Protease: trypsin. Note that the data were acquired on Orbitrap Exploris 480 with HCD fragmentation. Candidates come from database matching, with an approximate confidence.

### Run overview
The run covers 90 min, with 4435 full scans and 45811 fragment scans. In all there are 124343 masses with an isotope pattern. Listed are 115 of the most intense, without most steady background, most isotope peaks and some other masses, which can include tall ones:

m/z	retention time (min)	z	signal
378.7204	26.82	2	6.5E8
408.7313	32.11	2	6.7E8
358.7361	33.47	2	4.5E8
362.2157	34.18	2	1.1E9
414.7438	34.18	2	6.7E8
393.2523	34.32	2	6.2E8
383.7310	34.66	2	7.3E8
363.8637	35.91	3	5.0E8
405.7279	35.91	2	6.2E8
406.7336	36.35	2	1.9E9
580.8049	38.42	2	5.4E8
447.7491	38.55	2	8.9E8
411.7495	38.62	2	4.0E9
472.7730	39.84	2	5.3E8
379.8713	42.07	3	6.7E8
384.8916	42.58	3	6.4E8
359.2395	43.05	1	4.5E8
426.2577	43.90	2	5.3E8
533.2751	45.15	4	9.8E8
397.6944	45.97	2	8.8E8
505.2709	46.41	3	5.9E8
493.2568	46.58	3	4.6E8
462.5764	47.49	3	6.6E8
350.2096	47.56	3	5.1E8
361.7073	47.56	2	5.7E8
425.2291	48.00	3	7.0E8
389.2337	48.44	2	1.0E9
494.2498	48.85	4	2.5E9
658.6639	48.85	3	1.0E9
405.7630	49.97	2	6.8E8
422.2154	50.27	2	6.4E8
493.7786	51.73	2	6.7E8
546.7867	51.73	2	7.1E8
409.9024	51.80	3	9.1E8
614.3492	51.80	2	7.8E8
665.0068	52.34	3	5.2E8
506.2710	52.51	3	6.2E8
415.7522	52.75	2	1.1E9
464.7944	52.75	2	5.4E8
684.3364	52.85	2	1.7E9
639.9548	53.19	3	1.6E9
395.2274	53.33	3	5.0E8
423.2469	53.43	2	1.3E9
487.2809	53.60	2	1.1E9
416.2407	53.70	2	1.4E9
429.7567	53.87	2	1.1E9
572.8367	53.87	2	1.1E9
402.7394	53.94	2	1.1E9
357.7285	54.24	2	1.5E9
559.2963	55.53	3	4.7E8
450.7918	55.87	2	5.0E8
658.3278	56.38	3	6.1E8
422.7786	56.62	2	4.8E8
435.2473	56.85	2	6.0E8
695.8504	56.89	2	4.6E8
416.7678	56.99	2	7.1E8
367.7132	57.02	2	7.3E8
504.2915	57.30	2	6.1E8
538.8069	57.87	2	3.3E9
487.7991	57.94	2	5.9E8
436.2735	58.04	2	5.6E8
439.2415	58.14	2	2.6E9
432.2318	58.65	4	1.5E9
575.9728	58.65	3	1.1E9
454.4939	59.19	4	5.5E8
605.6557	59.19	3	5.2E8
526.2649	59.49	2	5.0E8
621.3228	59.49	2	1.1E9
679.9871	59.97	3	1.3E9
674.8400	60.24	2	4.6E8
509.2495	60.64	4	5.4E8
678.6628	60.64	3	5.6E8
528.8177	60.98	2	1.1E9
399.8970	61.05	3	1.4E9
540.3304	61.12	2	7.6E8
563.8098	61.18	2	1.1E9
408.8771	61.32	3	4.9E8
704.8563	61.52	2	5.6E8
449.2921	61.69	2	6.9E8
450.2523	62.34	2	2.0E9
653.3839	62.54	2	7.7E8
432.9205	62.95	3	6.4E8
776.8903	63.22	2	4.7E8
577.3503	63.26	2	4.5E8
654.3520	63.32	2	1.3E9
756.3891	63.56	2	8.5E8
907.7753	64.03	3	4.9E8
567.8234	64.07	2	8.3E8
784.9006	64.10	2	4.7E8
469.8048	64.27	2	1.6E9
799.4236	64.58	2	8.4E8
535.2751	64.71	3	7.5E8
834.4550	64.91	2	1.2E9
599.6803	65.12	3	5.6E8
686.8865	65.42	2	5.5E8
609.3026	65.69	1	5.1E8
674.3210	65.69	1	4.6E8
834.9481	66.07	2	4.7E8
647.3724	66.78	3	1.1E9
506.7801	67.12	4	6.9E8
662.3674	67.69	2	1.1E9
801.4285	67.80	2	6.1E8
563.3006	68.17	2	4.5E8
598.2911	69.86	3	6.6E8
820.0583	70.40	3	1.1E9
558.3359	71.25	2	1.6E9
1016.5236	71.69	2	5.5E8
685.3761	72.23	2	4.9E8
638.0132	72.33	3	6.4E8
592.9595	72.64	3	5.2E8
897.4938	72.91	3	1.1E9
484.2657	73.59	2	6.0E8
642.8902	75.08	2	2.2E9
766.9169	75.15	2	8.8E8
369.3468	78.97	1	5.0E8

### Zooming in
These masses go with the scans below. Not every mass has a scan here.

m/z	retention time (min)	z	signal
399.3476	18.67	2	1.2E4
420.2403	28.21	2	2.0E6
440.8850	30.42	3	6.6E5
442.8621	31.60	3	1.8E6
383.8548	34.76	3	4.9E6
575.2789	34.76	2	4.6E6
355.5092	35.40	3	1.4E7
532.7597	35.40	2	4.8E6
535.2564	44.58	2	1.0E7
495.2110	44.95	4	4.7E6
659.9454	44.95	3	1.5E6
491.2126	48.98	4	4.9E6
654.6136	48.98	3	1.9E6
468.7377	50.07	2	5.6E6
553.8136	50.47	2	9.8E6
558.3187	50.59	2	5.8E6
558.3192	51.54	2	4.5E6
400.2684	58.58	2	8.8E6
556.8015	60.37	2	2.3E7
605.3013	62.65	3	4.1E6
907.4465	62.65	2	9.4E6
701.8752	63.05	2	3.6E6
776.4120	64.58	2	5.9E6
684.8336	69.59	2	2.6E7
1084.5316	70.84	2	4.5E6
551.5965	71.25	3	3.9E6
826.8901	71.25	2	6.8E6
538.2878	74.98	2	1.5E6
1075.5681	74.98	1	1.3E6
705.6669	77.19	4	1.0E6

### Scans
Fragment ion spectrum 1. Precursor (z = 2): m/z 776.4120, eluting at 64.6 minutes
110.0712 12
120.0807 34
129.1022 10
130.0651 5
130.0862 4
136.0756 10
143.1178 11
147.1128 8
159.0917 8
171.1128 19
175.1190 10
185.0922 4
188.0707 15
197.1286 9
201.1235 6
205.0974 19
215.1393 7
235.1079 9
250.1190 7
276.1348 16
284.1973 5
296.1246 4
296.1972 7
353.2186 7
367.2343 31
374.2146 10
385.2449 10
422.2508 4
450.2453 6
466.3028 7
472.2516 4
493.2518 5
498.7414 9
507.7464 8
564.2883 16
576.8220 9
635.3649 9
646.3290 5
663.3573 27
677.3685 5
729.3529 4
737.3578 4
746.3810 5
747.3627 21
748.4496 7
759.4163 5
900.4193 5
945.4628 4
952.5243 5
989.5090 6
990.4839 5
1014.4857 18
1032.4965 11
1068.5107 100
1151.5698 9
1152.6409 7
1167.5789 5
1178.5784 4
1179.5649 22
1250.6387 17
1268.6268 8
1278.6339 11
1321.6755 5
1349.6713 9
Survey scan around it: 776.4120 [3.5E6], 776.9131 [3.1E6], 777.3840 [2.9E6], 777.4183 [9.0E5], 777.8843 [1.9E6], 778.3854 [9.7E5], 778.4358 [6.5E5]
Rank 1: AVITVPAYFTDAQR (0.99)
Explained peaks:
y1	175.1190
y3	374.2146
y6	737.3578
y7	900.4193
y9	1068.5107
y10	1167.5789
y11	1268.6268
b2	171.1128
b3	284.1973
b4	385.2449
b4-H2O	367.2343
b5-H2O	466.3028
a2	143.1178
int. VP	197.1286
int. TV	201.1235
int. IT	215.1393
int. AY	235.1079
imm. F	120.0807
imm. Y	136.0756

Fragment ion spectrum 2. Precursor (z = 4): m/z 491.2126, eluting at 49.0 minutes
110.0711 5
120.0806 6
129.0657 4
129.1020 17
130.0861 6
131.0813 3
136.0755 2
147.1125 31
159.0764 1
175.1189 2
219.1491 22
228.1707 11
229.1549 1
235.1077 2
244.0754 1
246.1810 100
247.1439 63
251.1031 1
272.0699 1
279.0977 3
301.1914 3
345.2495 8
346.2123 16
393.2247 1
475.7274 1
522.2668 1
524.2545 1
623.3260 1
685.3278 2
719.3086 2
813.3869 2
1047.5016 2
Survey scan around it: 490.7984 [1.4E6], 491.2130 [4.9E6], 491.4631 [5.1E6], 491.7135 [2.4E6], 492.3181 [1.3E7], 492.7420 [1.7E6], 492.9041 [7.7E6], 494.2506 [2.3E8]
Rank 1: EC(cam)EMEHVPHQYEFAR (0.90)
Explained peaks:
y1	175.1189
y3	393.2247
y4	522.2668
y5	685.3278
y6	813.3869
y7++	475.7274
y8	1047.5016
y8++	524.2545
b2-H2O	272.0699
imm. H	110.0711
imm. F	120.0806
imm. Y	136.0755

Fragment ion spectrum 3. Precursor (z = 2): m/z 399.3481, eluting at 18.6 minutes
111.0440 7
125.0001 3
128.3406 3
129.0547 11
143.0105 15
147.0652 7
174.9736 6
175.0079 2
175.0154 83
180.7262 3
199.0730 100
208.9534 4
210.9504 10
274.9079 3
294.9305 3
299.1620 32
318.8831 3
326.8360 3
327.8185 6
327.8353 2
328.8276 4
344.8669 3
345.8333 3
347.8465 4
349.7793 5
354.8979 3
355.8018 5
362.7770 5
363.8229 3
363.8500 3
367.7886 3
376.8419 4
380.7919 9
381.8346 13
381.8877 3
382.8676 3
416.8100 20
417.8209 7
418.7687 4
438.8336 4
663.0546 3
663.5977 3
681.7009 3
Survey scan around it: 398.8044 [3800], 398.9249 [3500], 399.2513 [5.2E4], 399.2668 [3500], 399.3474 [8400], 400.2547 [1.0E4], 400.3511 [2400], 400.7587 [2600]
Rank 1: unknown

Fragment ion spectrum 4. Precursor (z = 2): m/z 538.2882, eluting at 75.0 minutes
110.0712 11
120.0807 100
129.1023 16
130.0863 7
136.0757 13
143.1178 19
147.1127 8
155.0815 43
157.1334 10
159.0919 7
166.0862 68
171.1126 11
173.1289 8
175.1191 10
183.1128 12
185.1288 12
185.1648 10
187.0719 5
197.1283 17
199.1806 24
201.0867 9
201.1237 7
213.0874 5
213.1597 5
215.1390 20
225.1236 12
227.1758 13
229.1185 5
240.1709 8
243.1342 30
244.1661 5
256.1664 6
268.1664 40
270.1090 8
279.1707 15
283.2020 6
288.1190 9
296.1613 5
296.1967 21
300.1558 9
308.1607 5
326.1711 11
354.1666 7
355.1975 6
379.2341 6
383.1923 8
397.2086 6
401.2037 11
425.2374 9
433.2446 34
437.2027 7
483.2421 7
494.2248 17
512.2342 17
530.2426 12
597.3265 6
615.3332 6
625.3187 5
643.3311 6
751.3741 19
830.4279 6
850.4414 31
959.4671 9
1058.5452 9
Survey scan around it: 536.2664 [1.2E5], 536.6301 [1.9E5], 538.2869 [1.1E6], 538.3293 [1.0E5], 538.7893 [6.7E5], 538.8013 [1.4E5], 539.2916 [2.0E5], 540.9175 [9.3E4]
Rank 1: ELETGIPGLF (0.99)
Explained peaks:
y1	166.0862
y2	279.1707
y4	433.2446
b2	243.1342
b5	530.2426
b6	643.3311
b2-H2O	225.1236
b3-H2O	354.1666
b5-H2O	512.2342
b6-H2O	625.3187
a2	215.1390
a6	615.3332
int. GIP	268.1664
int. ETG-H2O	270.1090
int. ETG	288.1190
int. LETG	401.2037
imm. F	120.0807

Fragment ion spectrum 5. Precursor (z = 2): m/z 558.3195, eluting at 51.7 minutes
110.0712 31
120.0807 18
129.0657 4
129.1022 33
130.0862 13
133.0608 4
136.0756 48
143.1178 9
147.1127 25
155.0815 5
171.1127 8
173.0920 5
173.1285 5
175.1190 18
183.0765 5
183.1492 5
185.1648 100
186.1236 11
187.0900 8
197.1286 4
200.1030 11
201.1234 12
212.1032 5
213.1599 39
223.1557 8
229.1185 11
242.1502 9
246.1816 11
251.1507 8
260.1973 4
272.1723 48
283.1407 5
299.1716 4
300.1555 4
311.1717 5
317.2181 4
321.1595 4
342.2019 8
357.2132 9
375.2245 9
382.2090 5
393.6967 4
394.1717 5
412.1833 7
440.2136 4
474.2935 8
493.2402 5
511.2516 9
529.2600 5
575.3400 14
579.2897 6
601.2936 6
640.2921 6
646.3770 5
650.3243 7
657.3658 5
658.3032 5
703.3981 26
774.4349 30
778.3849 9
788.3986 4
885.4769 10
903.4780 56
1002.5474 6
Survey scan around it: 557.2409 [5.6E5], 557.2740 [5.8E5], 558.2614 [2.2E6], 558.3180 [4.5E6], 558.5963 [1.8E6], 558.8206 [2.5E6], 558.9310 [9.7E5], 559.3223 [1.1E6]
Rank 1: LVEAGATVEVK (0.99)
Explained peaks:
y1	147.1127
y2	246.1816
y3	375.2245
y4	474.2935
y5	575.3400
y6	646.3770
y7	703.3981
y8	774.4349
y9	903.4780
y10	1002.5474
b2	213.1599
b3	342.2019
y1-H2O	129.1022
y1-NH3	130.0862
y3-H2O	357.2132
a2	185.1648
int. AG	129.0657
int. AT-H2O	155.0815
int. AT	173.0920
int. TV-CO	173.1285
int. AGA	200.1030
int. TV	201.1234
int. VE	229.1185
int. VEA	300.1555

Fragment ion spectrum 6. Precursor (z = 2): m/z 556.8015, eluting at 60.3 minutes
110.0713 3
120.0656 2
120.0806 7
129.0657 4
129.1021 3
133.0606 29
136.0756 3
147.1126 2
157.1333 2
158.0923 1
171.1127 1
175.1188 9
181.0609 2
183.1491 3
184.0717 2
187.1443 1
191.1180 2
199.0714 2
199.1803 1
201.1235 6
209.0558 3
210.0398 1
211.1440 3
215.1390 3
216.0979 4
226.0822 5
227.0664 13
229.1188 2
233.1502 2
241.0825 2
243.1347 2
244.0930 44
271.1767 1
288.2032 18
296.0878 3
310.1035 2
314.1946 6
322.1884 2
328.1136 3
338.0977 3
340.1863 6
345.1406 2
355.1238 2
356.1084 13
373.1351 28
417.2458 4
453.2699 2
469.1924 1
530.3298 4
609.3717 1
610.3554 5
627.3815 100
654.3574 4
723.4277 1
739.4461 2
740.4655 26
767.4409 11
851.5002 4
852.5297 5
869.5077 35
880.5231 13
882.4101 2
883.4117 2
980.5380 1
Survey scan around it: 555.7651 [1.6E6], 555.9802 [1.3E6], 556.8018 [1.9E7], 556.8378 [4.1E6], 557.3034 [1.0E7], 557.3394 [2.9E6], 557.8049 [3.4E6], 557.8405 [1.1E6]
Rank 1: DQELPLEIR (0.99)
Explained peaks:
y1	175.1188
y2	288.2032
y3	417.2458
y4	530.3298
y5	627.3815
y5++	314.1946
y6	740.4655
y7	869.5077
b2	244.0930
b3	373.1351
y1-NH3	158.0923
y2-NH3	271.1767
y5-H2O	609.3717
y5-NH3	610.3554
y7-H2O	851.5002
y8-NH3	980.5380
b2-H2O	226.0822
b2-NH3	227.0664
b3-H2O	355.1238
b3-NH3	356.1084
b4-NH3	469.1924
a2	216.0979
a3	345.1406
int. LP-CO	183.1491
int. LP	211.1440
int. EL-CO	215.1390
int. EL	243.1347
int. ELP	340.1863
int. ELPL	453.2699

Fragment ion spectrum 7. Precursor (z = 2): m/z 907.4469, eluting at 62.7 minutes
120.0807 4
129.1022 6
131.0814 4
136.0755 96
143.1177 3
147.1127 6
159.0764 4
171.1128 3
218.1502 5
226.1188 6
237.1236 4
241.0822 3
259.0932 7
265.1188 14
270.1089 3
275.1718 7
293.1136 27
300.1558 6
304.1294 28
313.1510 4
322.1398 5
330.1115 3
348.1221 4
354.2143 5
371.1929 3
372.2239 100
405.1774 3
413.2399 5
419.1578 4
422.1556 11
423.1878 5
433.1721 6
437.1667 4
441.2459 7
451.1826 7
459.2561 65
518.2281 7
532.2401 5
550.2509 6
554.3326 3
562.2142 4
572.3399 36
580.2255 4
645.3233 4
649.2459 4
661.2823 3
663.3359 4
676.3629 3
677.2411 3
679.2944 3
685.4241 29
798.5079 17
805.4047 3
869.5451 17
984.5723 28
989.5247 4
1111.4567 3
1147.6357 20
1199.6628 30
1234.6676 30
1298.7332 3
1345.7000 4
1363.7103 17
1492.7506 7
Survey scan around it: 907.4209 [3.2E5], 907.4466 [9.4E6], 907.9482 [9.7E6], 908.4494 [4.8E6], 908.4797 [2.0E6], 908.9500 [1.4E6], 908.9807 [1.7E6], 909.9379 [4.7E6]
Rank 1: GTYEESYDALILSPGAK (0.99)
Explained peaks:
y1	147.1127
y2	218.1502
y3	275.1718
y4	372.2239
y5	459.2561
y6	572.3399
y7	685.4241
y8	798.5079
y9	869.5451
y10	984.5723
y11	1147.6357
y12	1234.6676
y13	1363.7103
y14	1492.7506
b2	159.0764
b3	322.1398
b4	451.1826
b5	580.2255
y1-H2O	129.1022
y4-H2O	354.2143
y5-H2O	441.2459
y6-H2O	554.3326
y13-H2O	1345.7000
b3-H2O	304.1294
b4-H2O	433.1721
b5-H2O	562.2142
b6-H2O	649.2459
b10-H2O	1111.4567
a2	131.0814
a4	423.1878
int. PGA	226.1188
int. TY-CO	237.1236
int. EE-H2O	241.0822
int. EE	259.0932
int. TY	265.1188
int. YE	293.1136
int. DAL	300.1558
int. SPGA	313.1510
int. DALI	413.2399
int. YEE	422.1556
int. SYDA	437.1667
imm. Y	136.0755

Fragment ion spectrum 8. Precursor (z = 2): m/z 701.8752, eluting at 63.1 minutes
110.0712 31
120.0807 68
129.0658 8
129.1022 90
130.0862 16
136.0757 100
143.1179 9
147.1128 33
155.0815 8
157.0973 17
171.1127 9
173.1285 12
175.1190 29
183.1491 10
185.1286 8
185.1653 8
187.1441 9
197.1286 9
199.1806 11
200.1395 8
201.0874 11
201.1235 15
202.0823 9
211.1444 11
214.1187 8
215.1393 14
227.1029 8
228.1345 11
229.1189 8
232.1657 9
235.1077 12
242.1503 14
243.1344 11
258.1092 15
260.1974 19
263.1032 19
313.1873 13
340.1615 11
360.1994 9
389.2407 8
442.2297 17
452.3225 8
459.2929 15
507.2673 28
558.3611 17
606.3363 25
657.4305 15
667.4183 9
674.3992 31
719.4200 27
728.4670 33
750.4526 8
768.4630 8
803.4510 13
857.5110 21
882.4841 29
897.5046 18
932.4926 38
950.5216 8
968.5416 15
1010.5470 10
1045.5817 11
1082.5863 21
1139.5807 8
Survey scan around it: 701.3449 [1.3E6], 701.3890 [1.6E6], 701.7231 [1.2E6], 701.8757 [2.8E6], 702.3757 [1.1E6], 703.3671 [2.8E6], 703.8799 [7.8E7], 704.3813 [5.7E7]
Rank 1: GVNSIEDSLELVK (0.90)
Explained peaks:
y1	147.1128
y7	803.4510
y8	932.4926
y9	1045.5817
b2	157.0973
y1-NH3	130.0862
b4-H2O	340.1615
a2	129.1022
Likely interfering peptide: FDEQYLVFANR [z=2] - y1 175.1190, b2 263.1032, y3 360.1994, y4 507.2673, y5 606.3363, y6 719.4200, y7 882.4841, y8 1010.5470, y9 1139.5807

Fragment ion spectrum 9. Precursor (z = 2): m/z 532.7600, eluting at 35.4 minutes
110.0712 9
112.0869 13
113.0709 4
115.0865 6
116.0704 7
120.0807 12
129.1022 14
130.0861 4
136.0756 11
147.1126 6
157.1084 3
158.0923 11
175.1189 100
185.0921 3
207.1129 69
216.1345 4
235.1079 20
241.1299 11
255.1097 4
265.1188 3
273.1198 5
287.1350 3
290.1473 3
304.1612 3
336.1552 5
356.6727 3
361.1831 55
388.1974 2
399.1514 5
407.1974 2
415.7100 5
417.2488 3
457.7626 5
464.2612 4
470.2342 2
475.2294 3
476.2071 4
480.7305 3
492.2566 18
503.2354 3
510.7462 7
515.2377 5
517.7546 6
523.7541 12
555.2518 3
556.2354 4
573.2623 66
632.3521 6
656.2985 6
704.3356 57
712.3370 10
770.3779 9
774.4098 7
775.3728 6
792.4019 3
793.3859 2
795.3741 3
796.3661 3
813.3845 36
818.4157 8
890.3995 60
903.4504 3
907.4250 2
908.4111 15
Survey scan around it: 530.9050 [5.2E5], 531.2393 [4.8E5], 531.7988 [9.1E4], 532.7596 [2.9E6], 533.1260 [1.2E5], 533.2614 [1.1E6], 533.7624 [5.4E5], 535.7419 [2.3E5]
Rank 1: SFTRPDADR (0.99)
Explained peaks:
y1	175.1189
y2	290.1473
y3	361.1831
y4	476.2071
y5	573.2623
y5++	287.1350
y7++	415.7100
b2	235.1079
b3	336.1552
b4	492.2566
b6	704.3356
b7	775.3728
b8	890.3995
y1-H2O	157.1084
y1-NH3	158.0923
y2-NH3	273.1198
y5-H2O	555.2518
y5-NH3	556.2354
y6-NH3	712.3370
y6-NH3++	356.6727
y7-NH3	813.3845
y7-NH3++	407.1974
y8-NH3++	480.7305
b4-NH3	475.2294
a2	207.1129
a4	464.2612
prec-H2O++	523.7541
int. PDAD	399.1514
int. TRPD	470.2342
imm. R-NH3	112.0869
imm. F	120.0807

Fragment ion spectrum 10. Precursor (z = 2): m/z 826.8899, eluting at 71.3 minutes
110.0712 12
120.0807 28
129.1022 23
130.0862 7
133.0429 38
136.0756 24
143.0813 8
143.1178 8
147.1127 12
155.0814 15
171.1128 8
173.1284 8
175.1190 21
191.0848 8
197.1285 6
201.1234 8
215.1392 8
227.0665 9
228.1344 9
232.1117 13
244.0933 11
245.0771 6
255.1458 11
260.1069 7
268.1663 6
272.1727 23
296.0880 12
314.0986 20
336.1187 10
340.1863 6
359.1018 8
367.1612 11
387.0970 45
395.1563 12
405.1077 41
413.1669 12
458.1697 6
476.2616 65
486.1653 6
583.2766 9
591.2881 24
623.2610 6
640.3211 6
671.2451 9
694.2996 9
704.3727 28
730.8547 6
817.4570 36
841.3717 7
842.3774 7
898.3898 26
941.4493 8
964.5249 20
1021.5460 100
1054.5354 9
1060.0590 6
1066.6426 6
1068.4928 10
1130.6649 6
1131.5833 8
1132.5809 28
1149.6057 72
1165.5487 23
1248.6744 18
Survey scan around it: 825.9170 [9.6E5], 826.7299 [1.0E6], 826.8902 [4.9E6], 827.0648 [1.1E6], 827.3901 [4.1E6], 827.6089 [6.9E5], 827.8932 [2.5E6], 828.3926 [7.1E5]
Rank 1: EDC(cam)VQGFLLDGFPR (0.99)
Explained peaks:
y1	175.1190
y2	272.1727
y4	476.2616
y5	591.2881
y6	704.3727
y7	817.4570
y8	964.5249
y9	1021.5460
y10	1149.6057
y11	1248.6744
b2	245.0771
b3	405.1077
y2-NH3	255.1458
y10-NH3	1132.5809
b2-H2O	227.0665
b3-H2O	387.0970
b4-H2O	486.1653
b6-H2O	671.2451
int. VQ	228.1344
int. C(cam)V-CO	232.1117
int. C(cam)V	260.1069
imm. F	120.0807
imm. C(cam)	133.0429

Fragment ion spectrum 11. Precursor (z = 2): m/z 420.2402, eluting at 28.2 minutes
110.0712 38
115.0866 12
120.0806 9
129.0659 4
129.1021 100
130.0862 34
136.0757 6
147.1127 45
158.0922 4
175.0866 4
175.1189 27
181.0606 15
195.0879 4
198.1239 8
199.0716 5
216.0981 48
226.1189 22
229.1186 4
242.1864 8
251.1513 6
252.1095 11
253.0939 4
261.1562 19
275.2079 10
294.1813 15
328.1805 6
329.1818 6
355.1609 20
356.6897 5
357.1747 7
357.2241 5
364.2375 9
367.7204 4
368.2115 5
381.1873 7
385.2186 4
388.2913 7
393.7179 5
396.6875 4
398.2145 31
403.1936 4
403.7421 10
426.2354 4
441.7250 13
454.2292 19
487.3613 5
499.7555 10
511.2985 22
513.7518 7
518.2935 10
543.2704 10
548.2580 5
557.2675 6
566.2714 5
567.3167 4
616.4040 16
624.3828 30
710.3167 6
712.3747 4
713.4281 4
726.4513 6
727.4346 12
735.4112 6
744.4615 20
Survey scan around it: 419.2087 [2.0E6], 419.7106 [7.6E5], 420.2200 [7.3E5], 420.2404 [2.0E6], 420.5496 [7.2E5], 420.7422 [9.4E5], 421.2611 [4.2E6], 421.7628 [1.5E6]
Rank 1: SQIIHNK (0.90)
Explained peaks:
y1	147.1127
y2	261.1562
y3	398.2145
y4	511.2985
y5	624.3828
b2	216.0981
b3	329.1818
y1-H2O	129.1021
y1-NH3	130.0862
y3-NH3	381.1873
y6-NH3	735.4112
y6-NH3++	368.2115
b2-NH3	199.0716
imm. H	110.0712

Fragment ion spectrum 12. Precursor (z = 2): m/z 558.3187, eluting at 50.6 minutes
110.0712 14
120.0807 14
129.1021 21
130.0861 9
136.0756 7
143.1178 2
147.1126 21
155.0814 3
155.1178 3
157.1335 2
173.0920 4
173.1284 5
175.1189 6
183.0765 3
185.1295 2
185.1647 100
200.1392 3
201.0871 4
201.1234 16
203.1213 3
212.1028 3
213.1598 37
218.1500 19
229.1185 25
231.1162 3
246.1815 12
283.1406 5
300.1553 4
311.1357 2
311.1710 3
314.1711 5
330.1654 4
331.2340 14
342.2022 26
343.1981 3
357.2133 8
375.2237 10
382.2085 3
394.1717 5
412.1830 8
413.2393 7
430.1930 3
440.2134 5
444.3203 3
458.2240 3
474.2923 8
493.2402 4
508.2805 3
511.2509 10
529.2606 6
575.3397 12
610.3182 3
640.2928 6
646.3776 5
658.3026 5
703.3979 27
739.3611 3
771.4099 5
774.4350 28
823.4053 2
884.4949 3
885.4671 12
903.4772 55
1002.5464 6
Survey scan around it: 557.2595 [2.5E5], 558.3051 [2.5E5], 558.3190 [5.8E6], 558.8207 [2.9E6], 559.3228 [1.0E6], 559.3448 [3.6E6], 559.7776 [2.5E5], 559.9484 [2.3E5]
Same precursor as scan 5. Recurring here: scan 5's y3, y4, y5, y6, y7, y8, y9 and y10.
Rank 1: LVEAGATVEVK (0.99)
Explained peaks:
y1	147.1126
y2	246.1815
y3	375.2237
y4	474.2923
y5	575.3397
y6	646.3776
y7	703.3979
y8	774.4350
y9	903.4772
y10	1002.5464
b2	213.1598
b3	342.2022
b4	413.2393
y1-H2O	129.1021
y1-NH3	130.0861
y3-H2O	357.2133
y7-H2O++	343.1981
y9-H2O	885.4671
a2	185.1647
int. AT-H2O	155.0814
int. AT	173.0920
int. TV-CO	173.1284
int. EA-H2O	183.0765
int. EA	201.0871
int. TV	201.1234
int. VE	229.1185
int. VEA	300.1553
int. TVE	330.1654

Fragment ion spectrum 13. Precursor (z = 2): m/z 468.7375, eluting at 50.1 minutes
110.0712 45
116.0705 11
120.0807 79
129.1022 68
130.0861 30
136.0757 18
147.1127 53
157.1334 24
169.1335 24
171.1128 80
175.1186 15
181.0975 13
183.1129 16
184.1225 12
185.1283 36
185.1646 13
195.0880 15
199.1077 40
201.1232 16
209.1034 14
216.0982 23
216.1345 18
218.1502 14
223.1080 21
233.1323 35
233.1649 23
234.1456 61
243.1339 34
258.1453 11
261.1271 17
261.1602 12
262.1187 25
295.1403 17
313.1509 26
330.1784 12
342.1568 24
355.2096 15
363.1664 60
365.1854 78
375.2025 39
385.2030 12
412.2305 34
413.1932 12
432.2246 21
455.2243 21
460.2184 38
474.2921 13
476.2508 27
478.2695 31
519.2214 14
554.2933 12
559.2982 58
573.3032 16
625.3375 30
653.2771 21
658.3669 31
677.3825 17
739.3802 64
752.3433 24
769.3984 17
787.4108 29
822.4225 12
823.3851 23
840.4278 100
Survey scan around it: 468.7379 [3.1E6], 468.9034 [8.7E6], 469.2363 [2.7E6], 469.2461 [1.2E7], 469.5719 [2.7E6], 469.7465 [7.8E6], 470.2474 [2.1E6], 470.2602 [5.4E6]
Rank 1: IAVFDDEK (0.98)
Explained peaks:
y1	147.1127
y5	653.2771
y6	752.3433
y7	823.3851
b2	185.1283
y1-H2O	129.1022
y1-NH3	130.0861
y2-H2O	258.1453
a2	157.1334
imm. F	120.0807
Likely interfering peptide: M(ox)LSGGGVEVFGHAK [z=3] - y2 218.1502, b2 261.1271, y3 355.2096, y4 412.2305, b6 519.2214, y5 559.2982, y6 658.3669, y7 787.4108

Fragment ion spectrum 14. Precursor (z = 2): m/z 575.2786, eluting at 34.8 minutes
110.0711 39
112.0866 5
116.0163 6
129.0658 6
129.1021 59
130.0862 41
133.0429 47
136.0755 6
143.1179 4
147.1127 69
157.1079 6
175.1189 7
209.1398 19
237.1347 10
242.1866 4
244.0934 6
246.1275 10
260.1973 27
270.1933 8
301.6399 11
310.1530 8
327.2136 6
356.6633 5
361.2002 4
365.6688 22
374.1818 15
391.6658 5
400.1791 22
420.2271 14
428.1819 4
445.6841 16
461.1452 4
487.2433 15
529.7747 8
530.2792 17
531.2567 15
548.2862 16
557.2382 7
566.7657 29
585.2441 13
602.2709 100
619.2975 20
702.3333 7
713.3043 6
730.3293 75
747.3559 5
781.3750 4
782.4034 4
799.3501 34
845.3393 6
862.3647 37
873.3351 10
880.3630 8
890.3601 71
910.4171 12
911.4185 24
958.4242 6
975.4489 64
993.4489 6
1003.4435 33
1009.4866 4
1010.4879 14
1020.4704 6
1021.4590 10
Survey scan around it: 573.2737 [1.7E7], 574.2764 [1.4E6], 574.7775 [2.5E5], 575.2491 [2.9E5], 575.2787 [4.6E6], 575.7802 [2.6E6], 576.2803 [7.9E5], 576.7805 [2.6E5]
Rank 1: RIGC(cam)DQC(cam)LK (0.99)
Explained peaks:
y1	147.1127
y2	260.1973
y3	420.2271
y4	548.2862
y7	880.3630
y8	993.4489
b2	270.1933
b3	327.2136
b4	487.2433
b5	602.2709
b5++	301.6399
b6	730.3293
b6++	365.6688
b7	890.3601
b7++	445.6841
b8	1003.4435
y1-H2O	129.1021
y1-NH3	130.0862
y2-H2O	242.1866
y4-H2O	530.2792
y4-NH3	531.2567
b5-NH3	585.2441
b6-NH3	713.3043
b6-H2O++	356.6633
b7-NH3	873.3351
a6	702.3333
a7	862.3647
a8	975.4489
prec-NH3++	566.7657
int. DQ	244.0934
int. GC(cam)DQ	461.1452
imm. R-NH3	112.0866
imm. C(cam)	133.0429

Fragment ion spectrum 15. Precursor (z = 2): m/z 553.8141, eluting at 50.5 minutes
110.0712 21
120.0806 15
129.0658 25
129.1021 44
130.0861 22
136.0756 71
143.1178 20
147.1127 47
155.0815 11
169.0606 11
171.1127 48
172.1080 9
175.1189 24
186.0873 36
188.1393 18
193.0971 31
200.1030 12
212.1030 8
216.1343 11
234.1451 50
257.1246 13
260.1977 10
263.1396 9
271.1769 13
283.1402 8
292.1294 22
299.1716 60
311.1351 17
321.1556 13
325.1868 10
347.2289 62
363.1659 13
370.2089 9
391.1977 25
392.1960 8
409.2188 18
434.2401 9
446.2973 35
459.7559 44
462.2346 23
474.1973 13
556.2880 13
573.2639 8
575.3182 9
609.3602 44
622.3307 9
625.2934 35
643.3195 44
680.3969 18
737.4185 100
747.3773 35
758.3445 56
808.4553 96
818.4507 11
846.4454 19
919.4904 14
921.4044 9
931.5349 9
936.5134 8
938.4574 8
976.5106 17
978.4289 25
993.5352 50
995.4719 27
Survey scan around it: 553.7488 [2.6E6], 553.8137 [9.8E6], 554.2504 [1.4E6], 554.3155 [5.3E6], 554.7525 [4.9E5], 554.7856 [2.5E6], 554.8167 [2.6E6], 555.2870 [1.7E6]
Rank 1: LGQAGAYVLSK (0.99)
Explained peaks:
y1	147.1127
y2	234.1451
y3	347.2289
y4	446.2973
y5	609.3602
y6	680.3969
y7	737.4185
y8	808.4553
y9	936.5134
y10	993.5352
b2	171.1127
b3	299.1716
b4	370.2089
y1-H2O	129.1021
y1-NH3	130.0861
y2-H2O	216.1343
y9-NH3	919.4904
y9-H2O++	459.7559
y10-NH3	976.5106
b5-H2O	409.2188
b7-H2O	643.3195
a2	143.1178
a3	271.1769
int. AG	129.0658
int. QA-CO	172.1080
int. GQ	186.0873
int. QA	200.1030
int. GQA	257.1246
int. YV	263.1396
int. GAY	292.1294
int. AGAY	363.1659
int. GAYV	391.1977
imm. Y	136.0756

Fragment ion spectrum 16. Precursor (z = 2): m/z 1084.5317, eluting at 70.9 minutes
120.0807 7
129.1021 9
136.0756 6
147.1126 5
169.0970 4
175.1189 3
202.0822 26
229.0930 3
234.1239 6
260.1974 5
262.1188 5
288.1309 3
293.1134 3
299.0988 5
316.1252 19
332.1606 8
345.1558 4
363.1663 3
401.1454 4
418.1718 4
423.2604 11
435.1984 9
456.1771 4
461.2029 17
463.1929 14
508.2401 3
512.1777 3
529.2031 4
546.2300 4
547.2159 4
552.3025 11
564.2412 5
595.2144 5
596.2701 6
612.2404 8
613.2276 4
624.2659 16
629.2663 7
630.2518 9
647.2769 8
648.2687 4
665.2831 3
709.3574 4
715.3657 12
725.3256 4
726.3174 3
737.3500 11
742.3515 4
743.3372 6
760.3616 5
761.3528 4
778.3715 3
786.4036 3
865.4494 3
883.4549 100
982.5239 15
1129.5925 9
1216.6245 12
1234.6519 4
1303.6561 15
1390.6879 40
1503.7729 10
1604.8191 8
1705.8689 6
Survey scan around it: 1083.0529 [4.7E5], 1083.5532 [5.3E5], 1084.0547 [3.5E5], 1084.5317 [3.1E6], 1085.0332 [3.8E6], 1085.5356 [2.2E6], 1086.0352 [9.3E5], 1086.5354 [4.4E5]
Rank 1: SNNFTTISSSFVPAYEYLK (0.99)
Explained peaks:
y1	147.1126
y2	260.1974
y3	423.2604
y4	552.3025
y5	715.3657
y6	786.4036
y7	883.4549
y8	982.5239
y9	1129.5925
y10	1216.6245
y11	1303.6561
y12	1390.6879
y13	1503.7729
y14	1604.8191
y15	1705.8689
b2	202.0822
b3	316.1252
b4	463.1929
b5	564.2412
b6	665.2831
b7	778.3715
y1-H2O	129.1021
y7-H2O	865.4494
b3-NH3	299.0988
b5-H2O	546.2300
b5-NH3	547.2159
b6-H2O	647.2769
b6-NH3	648.2687
b7-H2O	760.3616
b7-NH3	761.3528
a3	288.1309
a4	435.1984
int. PA	169.0970
int. NN	229.0930
int. NF-CO	234.1239
int. NF	262.1188
int. YE	293.1134
int. PAY	332.1606
int. NFT-H2O	345.1558
int. NFT	363.1663
int. YEY	456.1771
int. PAYE	461.2029
int. PAYEY	624.2659
int. PAYEYL	737.3500
imm. F	120.0807
imm. Y	136.0756

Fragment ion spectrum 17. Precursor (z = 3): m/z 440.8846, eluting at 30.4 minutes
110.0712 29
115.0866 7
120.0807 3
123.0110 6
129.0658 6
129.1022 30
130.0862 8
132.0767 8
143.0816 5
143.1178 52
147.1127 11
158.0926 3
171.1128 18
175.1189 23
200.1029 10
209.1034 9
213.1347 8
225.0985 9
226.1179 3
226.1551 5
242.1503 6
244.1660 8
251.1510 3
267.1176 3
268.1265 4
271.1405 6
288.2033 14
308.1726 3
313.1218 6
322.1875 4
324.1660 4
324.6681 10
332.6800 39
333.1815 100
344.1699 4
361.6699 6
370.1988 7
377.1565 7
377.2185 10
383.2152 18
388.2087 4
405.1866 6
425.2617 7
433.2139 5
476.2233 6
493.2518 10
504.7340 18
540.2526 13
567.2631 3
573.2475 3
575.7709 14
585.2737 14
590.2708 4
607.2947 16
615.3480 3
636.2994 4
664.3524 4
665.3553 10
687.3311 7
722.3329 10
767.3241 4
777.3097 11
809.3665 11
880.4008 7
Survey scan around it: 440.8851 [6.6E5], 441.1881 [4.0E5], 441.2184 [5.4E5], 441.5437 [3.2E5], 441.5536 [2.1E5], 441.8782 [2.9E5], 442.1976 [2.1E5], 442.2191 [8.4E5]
Rank 1: GIAAGAASHSD(me)HGR (0.65); or GIAAGAASHSDHGR(me) (0.05)
The site of the modification is ambiguous.
Explained peaks (first sequence):
y1	175.1189
y5	585.2737
y6	722.3329
y6++	361.6699
y7	809.3665
y7++	405.1866
y8	880.4008
y9++	476.2233
y10++	504.7340
y11++	540.2526
y12++	575.7709
b2	171.1128
b3	242.1503
y1-NH3	158.0926
y5-H2O	567.2631
a2	143.1178
int. AAG	200.1029
int. AAGA	271.1405
imm. H	110.0712

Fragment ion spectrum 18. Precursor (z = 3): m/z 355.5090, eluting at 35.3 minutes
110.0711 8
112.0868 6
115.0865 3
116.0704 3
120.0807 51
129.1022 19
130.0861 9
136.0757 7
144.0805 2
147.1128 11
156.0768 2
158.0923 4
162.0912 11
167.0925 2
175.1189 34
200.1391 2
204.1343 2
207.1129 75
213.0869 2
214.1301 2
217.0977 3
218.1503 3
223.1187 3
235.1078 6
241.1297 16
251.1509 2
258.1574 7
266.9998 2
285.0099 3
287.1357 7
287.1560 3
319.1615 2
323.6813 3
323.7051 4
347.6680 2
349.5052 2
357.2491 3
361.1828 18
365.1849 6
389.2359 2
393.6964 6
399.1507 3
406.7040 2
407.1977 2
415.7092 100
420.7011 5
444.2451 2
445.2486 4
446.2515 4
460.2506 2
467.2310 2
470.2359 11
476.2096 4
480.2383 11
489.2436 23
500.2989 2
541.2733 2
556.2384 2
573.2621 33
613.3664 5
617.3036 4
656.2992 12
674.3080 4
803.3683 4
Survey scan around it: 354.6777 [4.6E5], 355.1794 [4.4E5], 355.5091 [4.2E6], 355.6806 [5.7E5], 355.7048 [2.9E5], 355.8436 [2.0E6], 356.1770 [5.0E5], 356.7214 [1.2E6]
The same neutral mass as scan 9, in a different charge state and at about the same time. Shared peaks include that scan's b2, y1, y3, y4, y5, y5++ and y7++.
Rank 1: SFTRPDADR (0.99)
Explained peaks:
y1	175.1189
y3	361.1828
y4	476.2096
y5	573.2621
y5++	287.1357
y6++	365.1849
y7++	415.7092
y8++	489.2436
b2	235.1078
y1-NH3	158.0923
y5-NH3	556.2384
y7-H2O++	406.7040
y7-NH3++	407.1977
y8-H2O++	480.2383
b2-H2O	217.0977
a2	207.1129
prec-H2O+++	349.5052
int. PD	213.0869
int. TR	258.1574
int. PDAD	399.1507
int. TRPD	470.2359
imm. R-NH3	112.0868
imm. F	120.0807

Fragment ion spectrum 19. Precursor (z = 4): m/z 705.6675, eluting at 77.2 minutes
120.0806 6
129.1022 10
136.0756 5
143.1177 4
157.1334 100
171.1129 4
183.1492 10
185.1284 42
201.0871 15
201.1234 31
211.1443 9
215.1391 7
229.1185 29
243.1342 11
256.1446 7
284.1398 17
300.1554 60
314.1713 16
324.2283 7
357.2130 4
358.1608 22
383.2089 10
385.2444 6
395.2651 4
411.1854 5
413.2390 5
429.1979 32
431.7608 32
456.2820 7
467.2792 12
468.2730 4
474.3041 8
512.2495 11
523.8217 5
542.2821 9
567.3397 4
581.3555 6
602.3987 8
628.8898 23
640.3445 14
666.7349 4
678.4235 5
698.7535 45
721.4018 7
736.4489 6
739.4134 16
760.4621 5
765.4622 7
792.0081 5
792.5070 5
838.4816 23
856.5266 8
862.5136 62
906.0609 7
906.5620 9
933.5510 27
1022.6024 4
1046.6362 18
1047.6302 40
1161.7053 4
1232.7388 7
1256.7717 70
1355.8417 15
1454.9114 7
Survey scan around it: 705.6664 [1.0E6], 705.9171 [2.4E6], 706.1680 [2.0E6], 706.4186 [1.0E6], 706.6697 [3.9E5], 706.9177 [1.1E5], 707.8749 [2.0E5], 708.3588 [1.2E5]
Rank 1: ALDLEALPWVEKVVPILAPYKLVSR (0.99)
Explained peaks:
y4	474.3041
y5	602.3987
y6	765.4622
y7	862.5136
y7++	431.7608
y8	933.5510
y8++	467.2792
y9	1046.6362
y9++	523.8217
y11	1256.7717
y11++	628.8898
y12	1355.8417
y12++	678.4235
y13	1454.9114
y14++	792.0081
y15++	856.5266
y16++	906.0609
y18++	1047.6302
y18+++	698.7535
y19+++	736.4489
b2	185.1284
b3	300.1554
b4	413.2390
b5	542.2821
a2	157.1334
a4	385.2444
int. LP-CO	183.1492
int. EA	201.0871
int. LD-CO	201.1234
int. LP	211.1443
int. LE-CO	215.1391
int. LD	229.1185
int. LE	243.1342
int. PW-CO	256.1446
int. PW	284.1398
int. LEA	314.1713
int. PIL	324.2283
int. VEK	357.2130
int. DLE	358.1608
int. PWV	383.2089
int. PILA	395.2651
int. DLEA	429.1979
int. VEKV	456.2820
int. PWVE	512.2495
int. PWVEK	640.3445
int. PWVEKV	739.4134
imm. Y	136.0756
y14++ 13C	792.5070
y16++ 13C	906.5620

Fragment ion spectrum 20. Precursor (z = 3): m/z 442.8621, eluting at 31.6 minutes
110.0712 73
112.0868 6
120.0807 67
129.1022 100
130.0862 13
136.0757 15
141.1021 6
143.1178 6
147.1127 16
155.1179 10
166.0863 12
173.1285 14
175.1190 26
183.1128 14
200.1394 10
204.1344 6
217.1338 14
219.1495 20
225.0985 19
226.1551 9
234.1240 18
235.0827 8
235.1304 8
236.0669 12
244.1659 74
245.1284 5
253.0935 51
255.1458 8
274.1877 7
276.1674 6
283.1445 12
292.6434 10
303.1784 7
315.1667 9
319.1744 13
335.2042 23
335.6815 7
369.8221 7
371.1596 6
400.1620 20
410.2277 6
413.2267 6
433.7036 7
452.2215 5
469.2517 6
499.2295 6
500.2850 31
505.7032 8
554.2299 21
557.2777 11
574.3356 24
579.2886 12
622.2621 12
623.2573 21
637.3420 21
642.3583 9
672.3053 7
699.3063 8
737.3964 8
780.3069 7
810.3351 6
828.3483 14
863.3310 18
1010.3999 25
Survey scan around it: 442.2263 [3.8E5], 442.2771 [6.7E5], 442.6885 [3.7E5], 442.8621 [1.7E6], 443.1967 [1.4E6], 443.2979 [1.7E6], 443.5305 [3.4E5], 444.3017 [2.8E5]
Rank 1: DHFVEDDHQGK (0.99)
Explained peaks:
y1	147.1127
y2	204.1344
y4	469.2517
y4++	235.1304
y5++	292.6434
y6	699.3063
y7	828.3483
b2	253.0935
b3	400.1620
b4	499.2295
y1-H2O	129.1022
y1-NH3	130.0862
y3-NH3	315.1667
y4-NH3	452.2215
y7-H2O	810.3351
b2-H2O	235.0827
a2	225.0985
imm. H	110.0712
imm. F	120.0807

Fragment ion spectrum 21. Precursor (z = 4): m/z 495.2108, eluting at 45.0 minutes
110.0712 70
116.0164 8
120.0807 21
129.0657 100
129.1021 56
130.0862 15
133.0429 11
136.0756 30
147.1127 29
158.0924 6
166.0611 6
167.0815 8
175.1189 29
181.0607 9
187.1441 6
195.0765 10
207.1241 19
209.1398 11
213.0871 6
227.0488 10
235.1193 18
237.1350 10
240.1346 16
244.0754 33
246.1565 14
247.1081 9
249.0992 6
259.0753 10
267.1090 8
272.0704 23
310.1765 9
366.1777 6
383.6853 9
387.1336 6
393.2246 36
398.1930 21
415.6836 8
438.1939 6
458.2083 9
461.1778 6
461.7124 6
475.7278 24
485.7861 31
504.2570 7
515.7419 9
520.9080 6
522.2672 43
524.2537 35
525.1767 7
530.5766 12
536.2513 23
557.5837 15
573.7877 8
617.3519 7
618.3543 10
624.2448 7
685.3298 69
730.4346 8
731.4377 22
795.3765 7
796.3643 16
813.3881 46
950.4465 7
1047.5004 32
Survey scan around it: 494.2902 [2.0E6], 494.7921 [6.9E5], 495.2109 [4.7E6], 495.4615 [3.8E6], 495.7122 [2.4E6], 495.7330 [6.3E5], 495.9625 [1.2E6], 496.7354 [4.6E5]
Against scan 2, this peptide measures about 15.99 Da heavier. Shared peaks include scan 2's y1, y3, y4, y5, y6, y7++, y8 and y8++.
Rank 1: EC(cam)EM(ox)EHVPHQYEFAR (0.99)
Explained peaks:
y1	175.1189
y2	246.1565
y3	393.2246
y4	522.2672
y5	685.3298
y6	813.3881
y7	950.4465
y7++	475.7278
y8	1047.5004
y8++	524.2537
y9++	573.7877
y1-NH3	158.0924
y4-H2O	504.2570
y6-H2O	795.3765
y6-NH3	796.3643
y6-H2O++	398.1930
y8-NH3++	515.7419
b2-H2O	272.0704
int. PH-CO	207.1241
int. HV-CO	209.1398
int. PH	235.1193
int. HV	237.1350
int. EH-H2O	249.0992
int. EH	267.1090
int. EHV	366.1777
imm. H	110.0712
imm. F	120.0807
imm. C(cam)	133.0429
imm. Y	136.0756

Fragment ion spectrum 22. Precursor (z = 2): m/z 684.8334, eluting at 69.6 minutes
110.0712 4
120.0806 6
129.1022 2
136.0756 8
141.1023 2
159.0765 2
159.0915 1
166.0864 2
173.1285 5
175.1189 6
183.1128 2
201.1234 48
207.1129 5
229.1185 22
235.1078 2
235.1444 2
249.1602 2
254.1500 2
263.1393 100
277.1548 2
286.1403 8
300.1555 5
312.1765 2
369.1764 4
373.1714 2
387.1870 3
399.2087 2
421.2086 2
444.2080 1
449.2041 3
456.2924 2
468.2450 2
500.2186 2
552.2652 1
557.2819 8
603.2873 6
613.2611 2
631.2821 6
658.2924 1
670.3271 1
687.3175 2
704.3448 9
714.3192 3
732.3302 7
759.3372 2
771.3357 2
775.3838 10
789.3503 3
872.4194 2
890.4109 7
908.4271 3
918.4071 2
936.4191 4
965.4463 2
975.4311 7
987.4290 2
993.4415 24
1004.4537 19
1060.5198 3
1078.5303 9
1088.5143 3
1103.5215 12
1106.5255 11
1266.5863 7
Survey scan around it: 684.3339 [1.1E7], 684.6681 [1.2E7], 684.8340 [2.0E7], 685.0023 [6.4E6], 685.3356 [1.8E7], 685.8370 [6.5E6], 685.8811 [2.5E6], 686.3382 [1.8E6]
Rank 1: SFTTGHTGFGIPF (0.99)
Explained peaks:
y1	166.0864
y2	263.1393
b2	235.1078
b6	631.2821
b7	732.3302
b8	789.3503
b9	936.4191
b10	993.4415
b11	1106.5255
b7-H2O	714.3192
b8-H2O	771.3357
b9-H2O	918.4071
b10-H2O	975.4311
b11-H2O	1088.5143
a2	207.1129
a6	603.2873
a9	908.4271
a10	965.4463
a11	1078.5303
int. TG	159.0765
imm. H	110.0712
imm. F	120.0806

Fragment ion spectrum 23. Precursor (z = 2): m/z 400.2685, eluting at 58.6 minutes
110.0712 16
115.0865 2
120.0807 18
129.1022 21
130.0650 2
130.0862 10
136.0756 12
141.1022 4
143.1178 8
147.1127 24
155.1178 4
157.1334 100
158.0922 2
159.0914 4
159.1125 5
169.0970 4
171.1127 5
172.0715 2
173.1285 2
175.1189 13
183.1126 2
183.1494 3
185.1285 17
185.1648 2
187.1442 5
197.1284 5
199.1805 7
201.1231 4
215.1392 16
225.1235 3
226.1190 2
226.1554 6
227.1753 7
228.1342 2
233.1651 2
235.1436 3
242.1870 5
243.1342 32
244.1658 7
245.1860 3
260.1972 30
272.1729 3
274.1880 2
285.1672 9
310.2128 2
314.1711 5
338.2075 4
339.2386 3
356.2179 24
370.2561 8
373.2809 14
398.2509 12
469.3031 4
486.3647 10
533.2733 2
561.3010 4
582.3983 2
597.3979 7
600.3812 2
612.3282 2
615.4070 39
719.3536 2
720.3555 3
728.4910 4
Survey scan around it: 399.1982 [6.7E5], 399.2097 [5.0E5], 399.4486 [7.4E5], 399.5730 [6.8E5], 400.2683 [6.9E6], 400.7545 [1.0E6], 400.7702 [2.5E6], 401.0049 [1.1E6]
Rank 1: AIEIILK (0.95)
Explained peaks:
y1	147.1127
y2	260.1972
y3	373.2809
y4	486.3647
y5	615.4070
y6	728.4910
b2	185.1285
b3	314.1711
y1-H2O	129.1022
y1-NH3	130.0862
y2-H2O	242.1870
y5-H2O	597.3979
a2	157.1334
int. II-CO	199.1805
int. IE-CO	215.1392
int. IE-H2O	225.1235
int. II	227.1753
int. IE	243.1342
int. IEI-H2O	338.2075
int. IEI	356.2179
int. IEII	469.3031

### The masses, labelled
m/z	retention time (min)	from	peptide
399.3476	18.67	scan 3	not assigned
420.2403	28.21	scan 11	SQIIHNK
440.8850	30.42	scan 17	GIAAGAASHSD(me)HGR (uncertain)
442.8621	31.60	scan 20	DHFVEDDHQGK
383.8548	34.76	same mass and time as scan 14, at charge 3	RIGC(cam)DQC(cam)LK
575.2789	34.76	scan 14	RIGC(cam)DQC(cam)LK
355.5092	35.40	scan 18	SFTRPDADR
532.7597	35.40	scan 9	SFTRPDADR
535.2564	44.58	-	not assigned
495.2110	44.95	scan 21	EC(cam)EM(ox)EHVPHQYEFAR
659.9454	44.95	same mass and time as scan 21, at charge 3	EC(cam)EM(ox)EHVPHQYEFAR
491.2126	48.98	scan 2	EC(cam)EMEHVPHQYEFAR
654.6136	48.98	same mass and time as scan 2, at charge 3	EC(cam)EMEHVPHQYEFAR
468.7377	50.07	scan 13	IAVFDDEK
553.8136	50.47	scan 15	LGQAGAYVLSK
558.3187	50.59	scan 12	LVEAGATVEVK
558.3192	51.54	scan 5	LVEAGATVEVK
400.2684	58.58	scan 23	AIEIILK
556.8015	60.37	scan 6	DQELPLEIR
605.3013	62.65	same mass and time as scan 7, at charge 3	GTYEESYDALILSPGAK
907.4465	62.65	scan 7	GTYEESYDALILSPGAK
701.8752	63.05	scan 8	GVNSIEDSLELVK
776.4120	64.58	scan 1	AVITVPAYFTDAQR
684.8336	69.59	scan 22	SFTTGHTGFGIPF
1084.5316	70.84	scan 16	SNNFTTISSSFVPAYEYLK
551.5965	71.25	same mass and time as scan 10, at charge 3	EDC(cam)VQGFLLDGFPR
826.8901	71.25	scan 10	EDC(cam)VQGFLLDGFPR
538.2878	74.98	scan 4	ELETGIPGLF
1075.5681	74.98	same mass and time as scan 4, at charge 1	ELETGIPGLF
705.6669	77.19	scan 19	ALDLEALPWVEKVVPILAPYKLVSR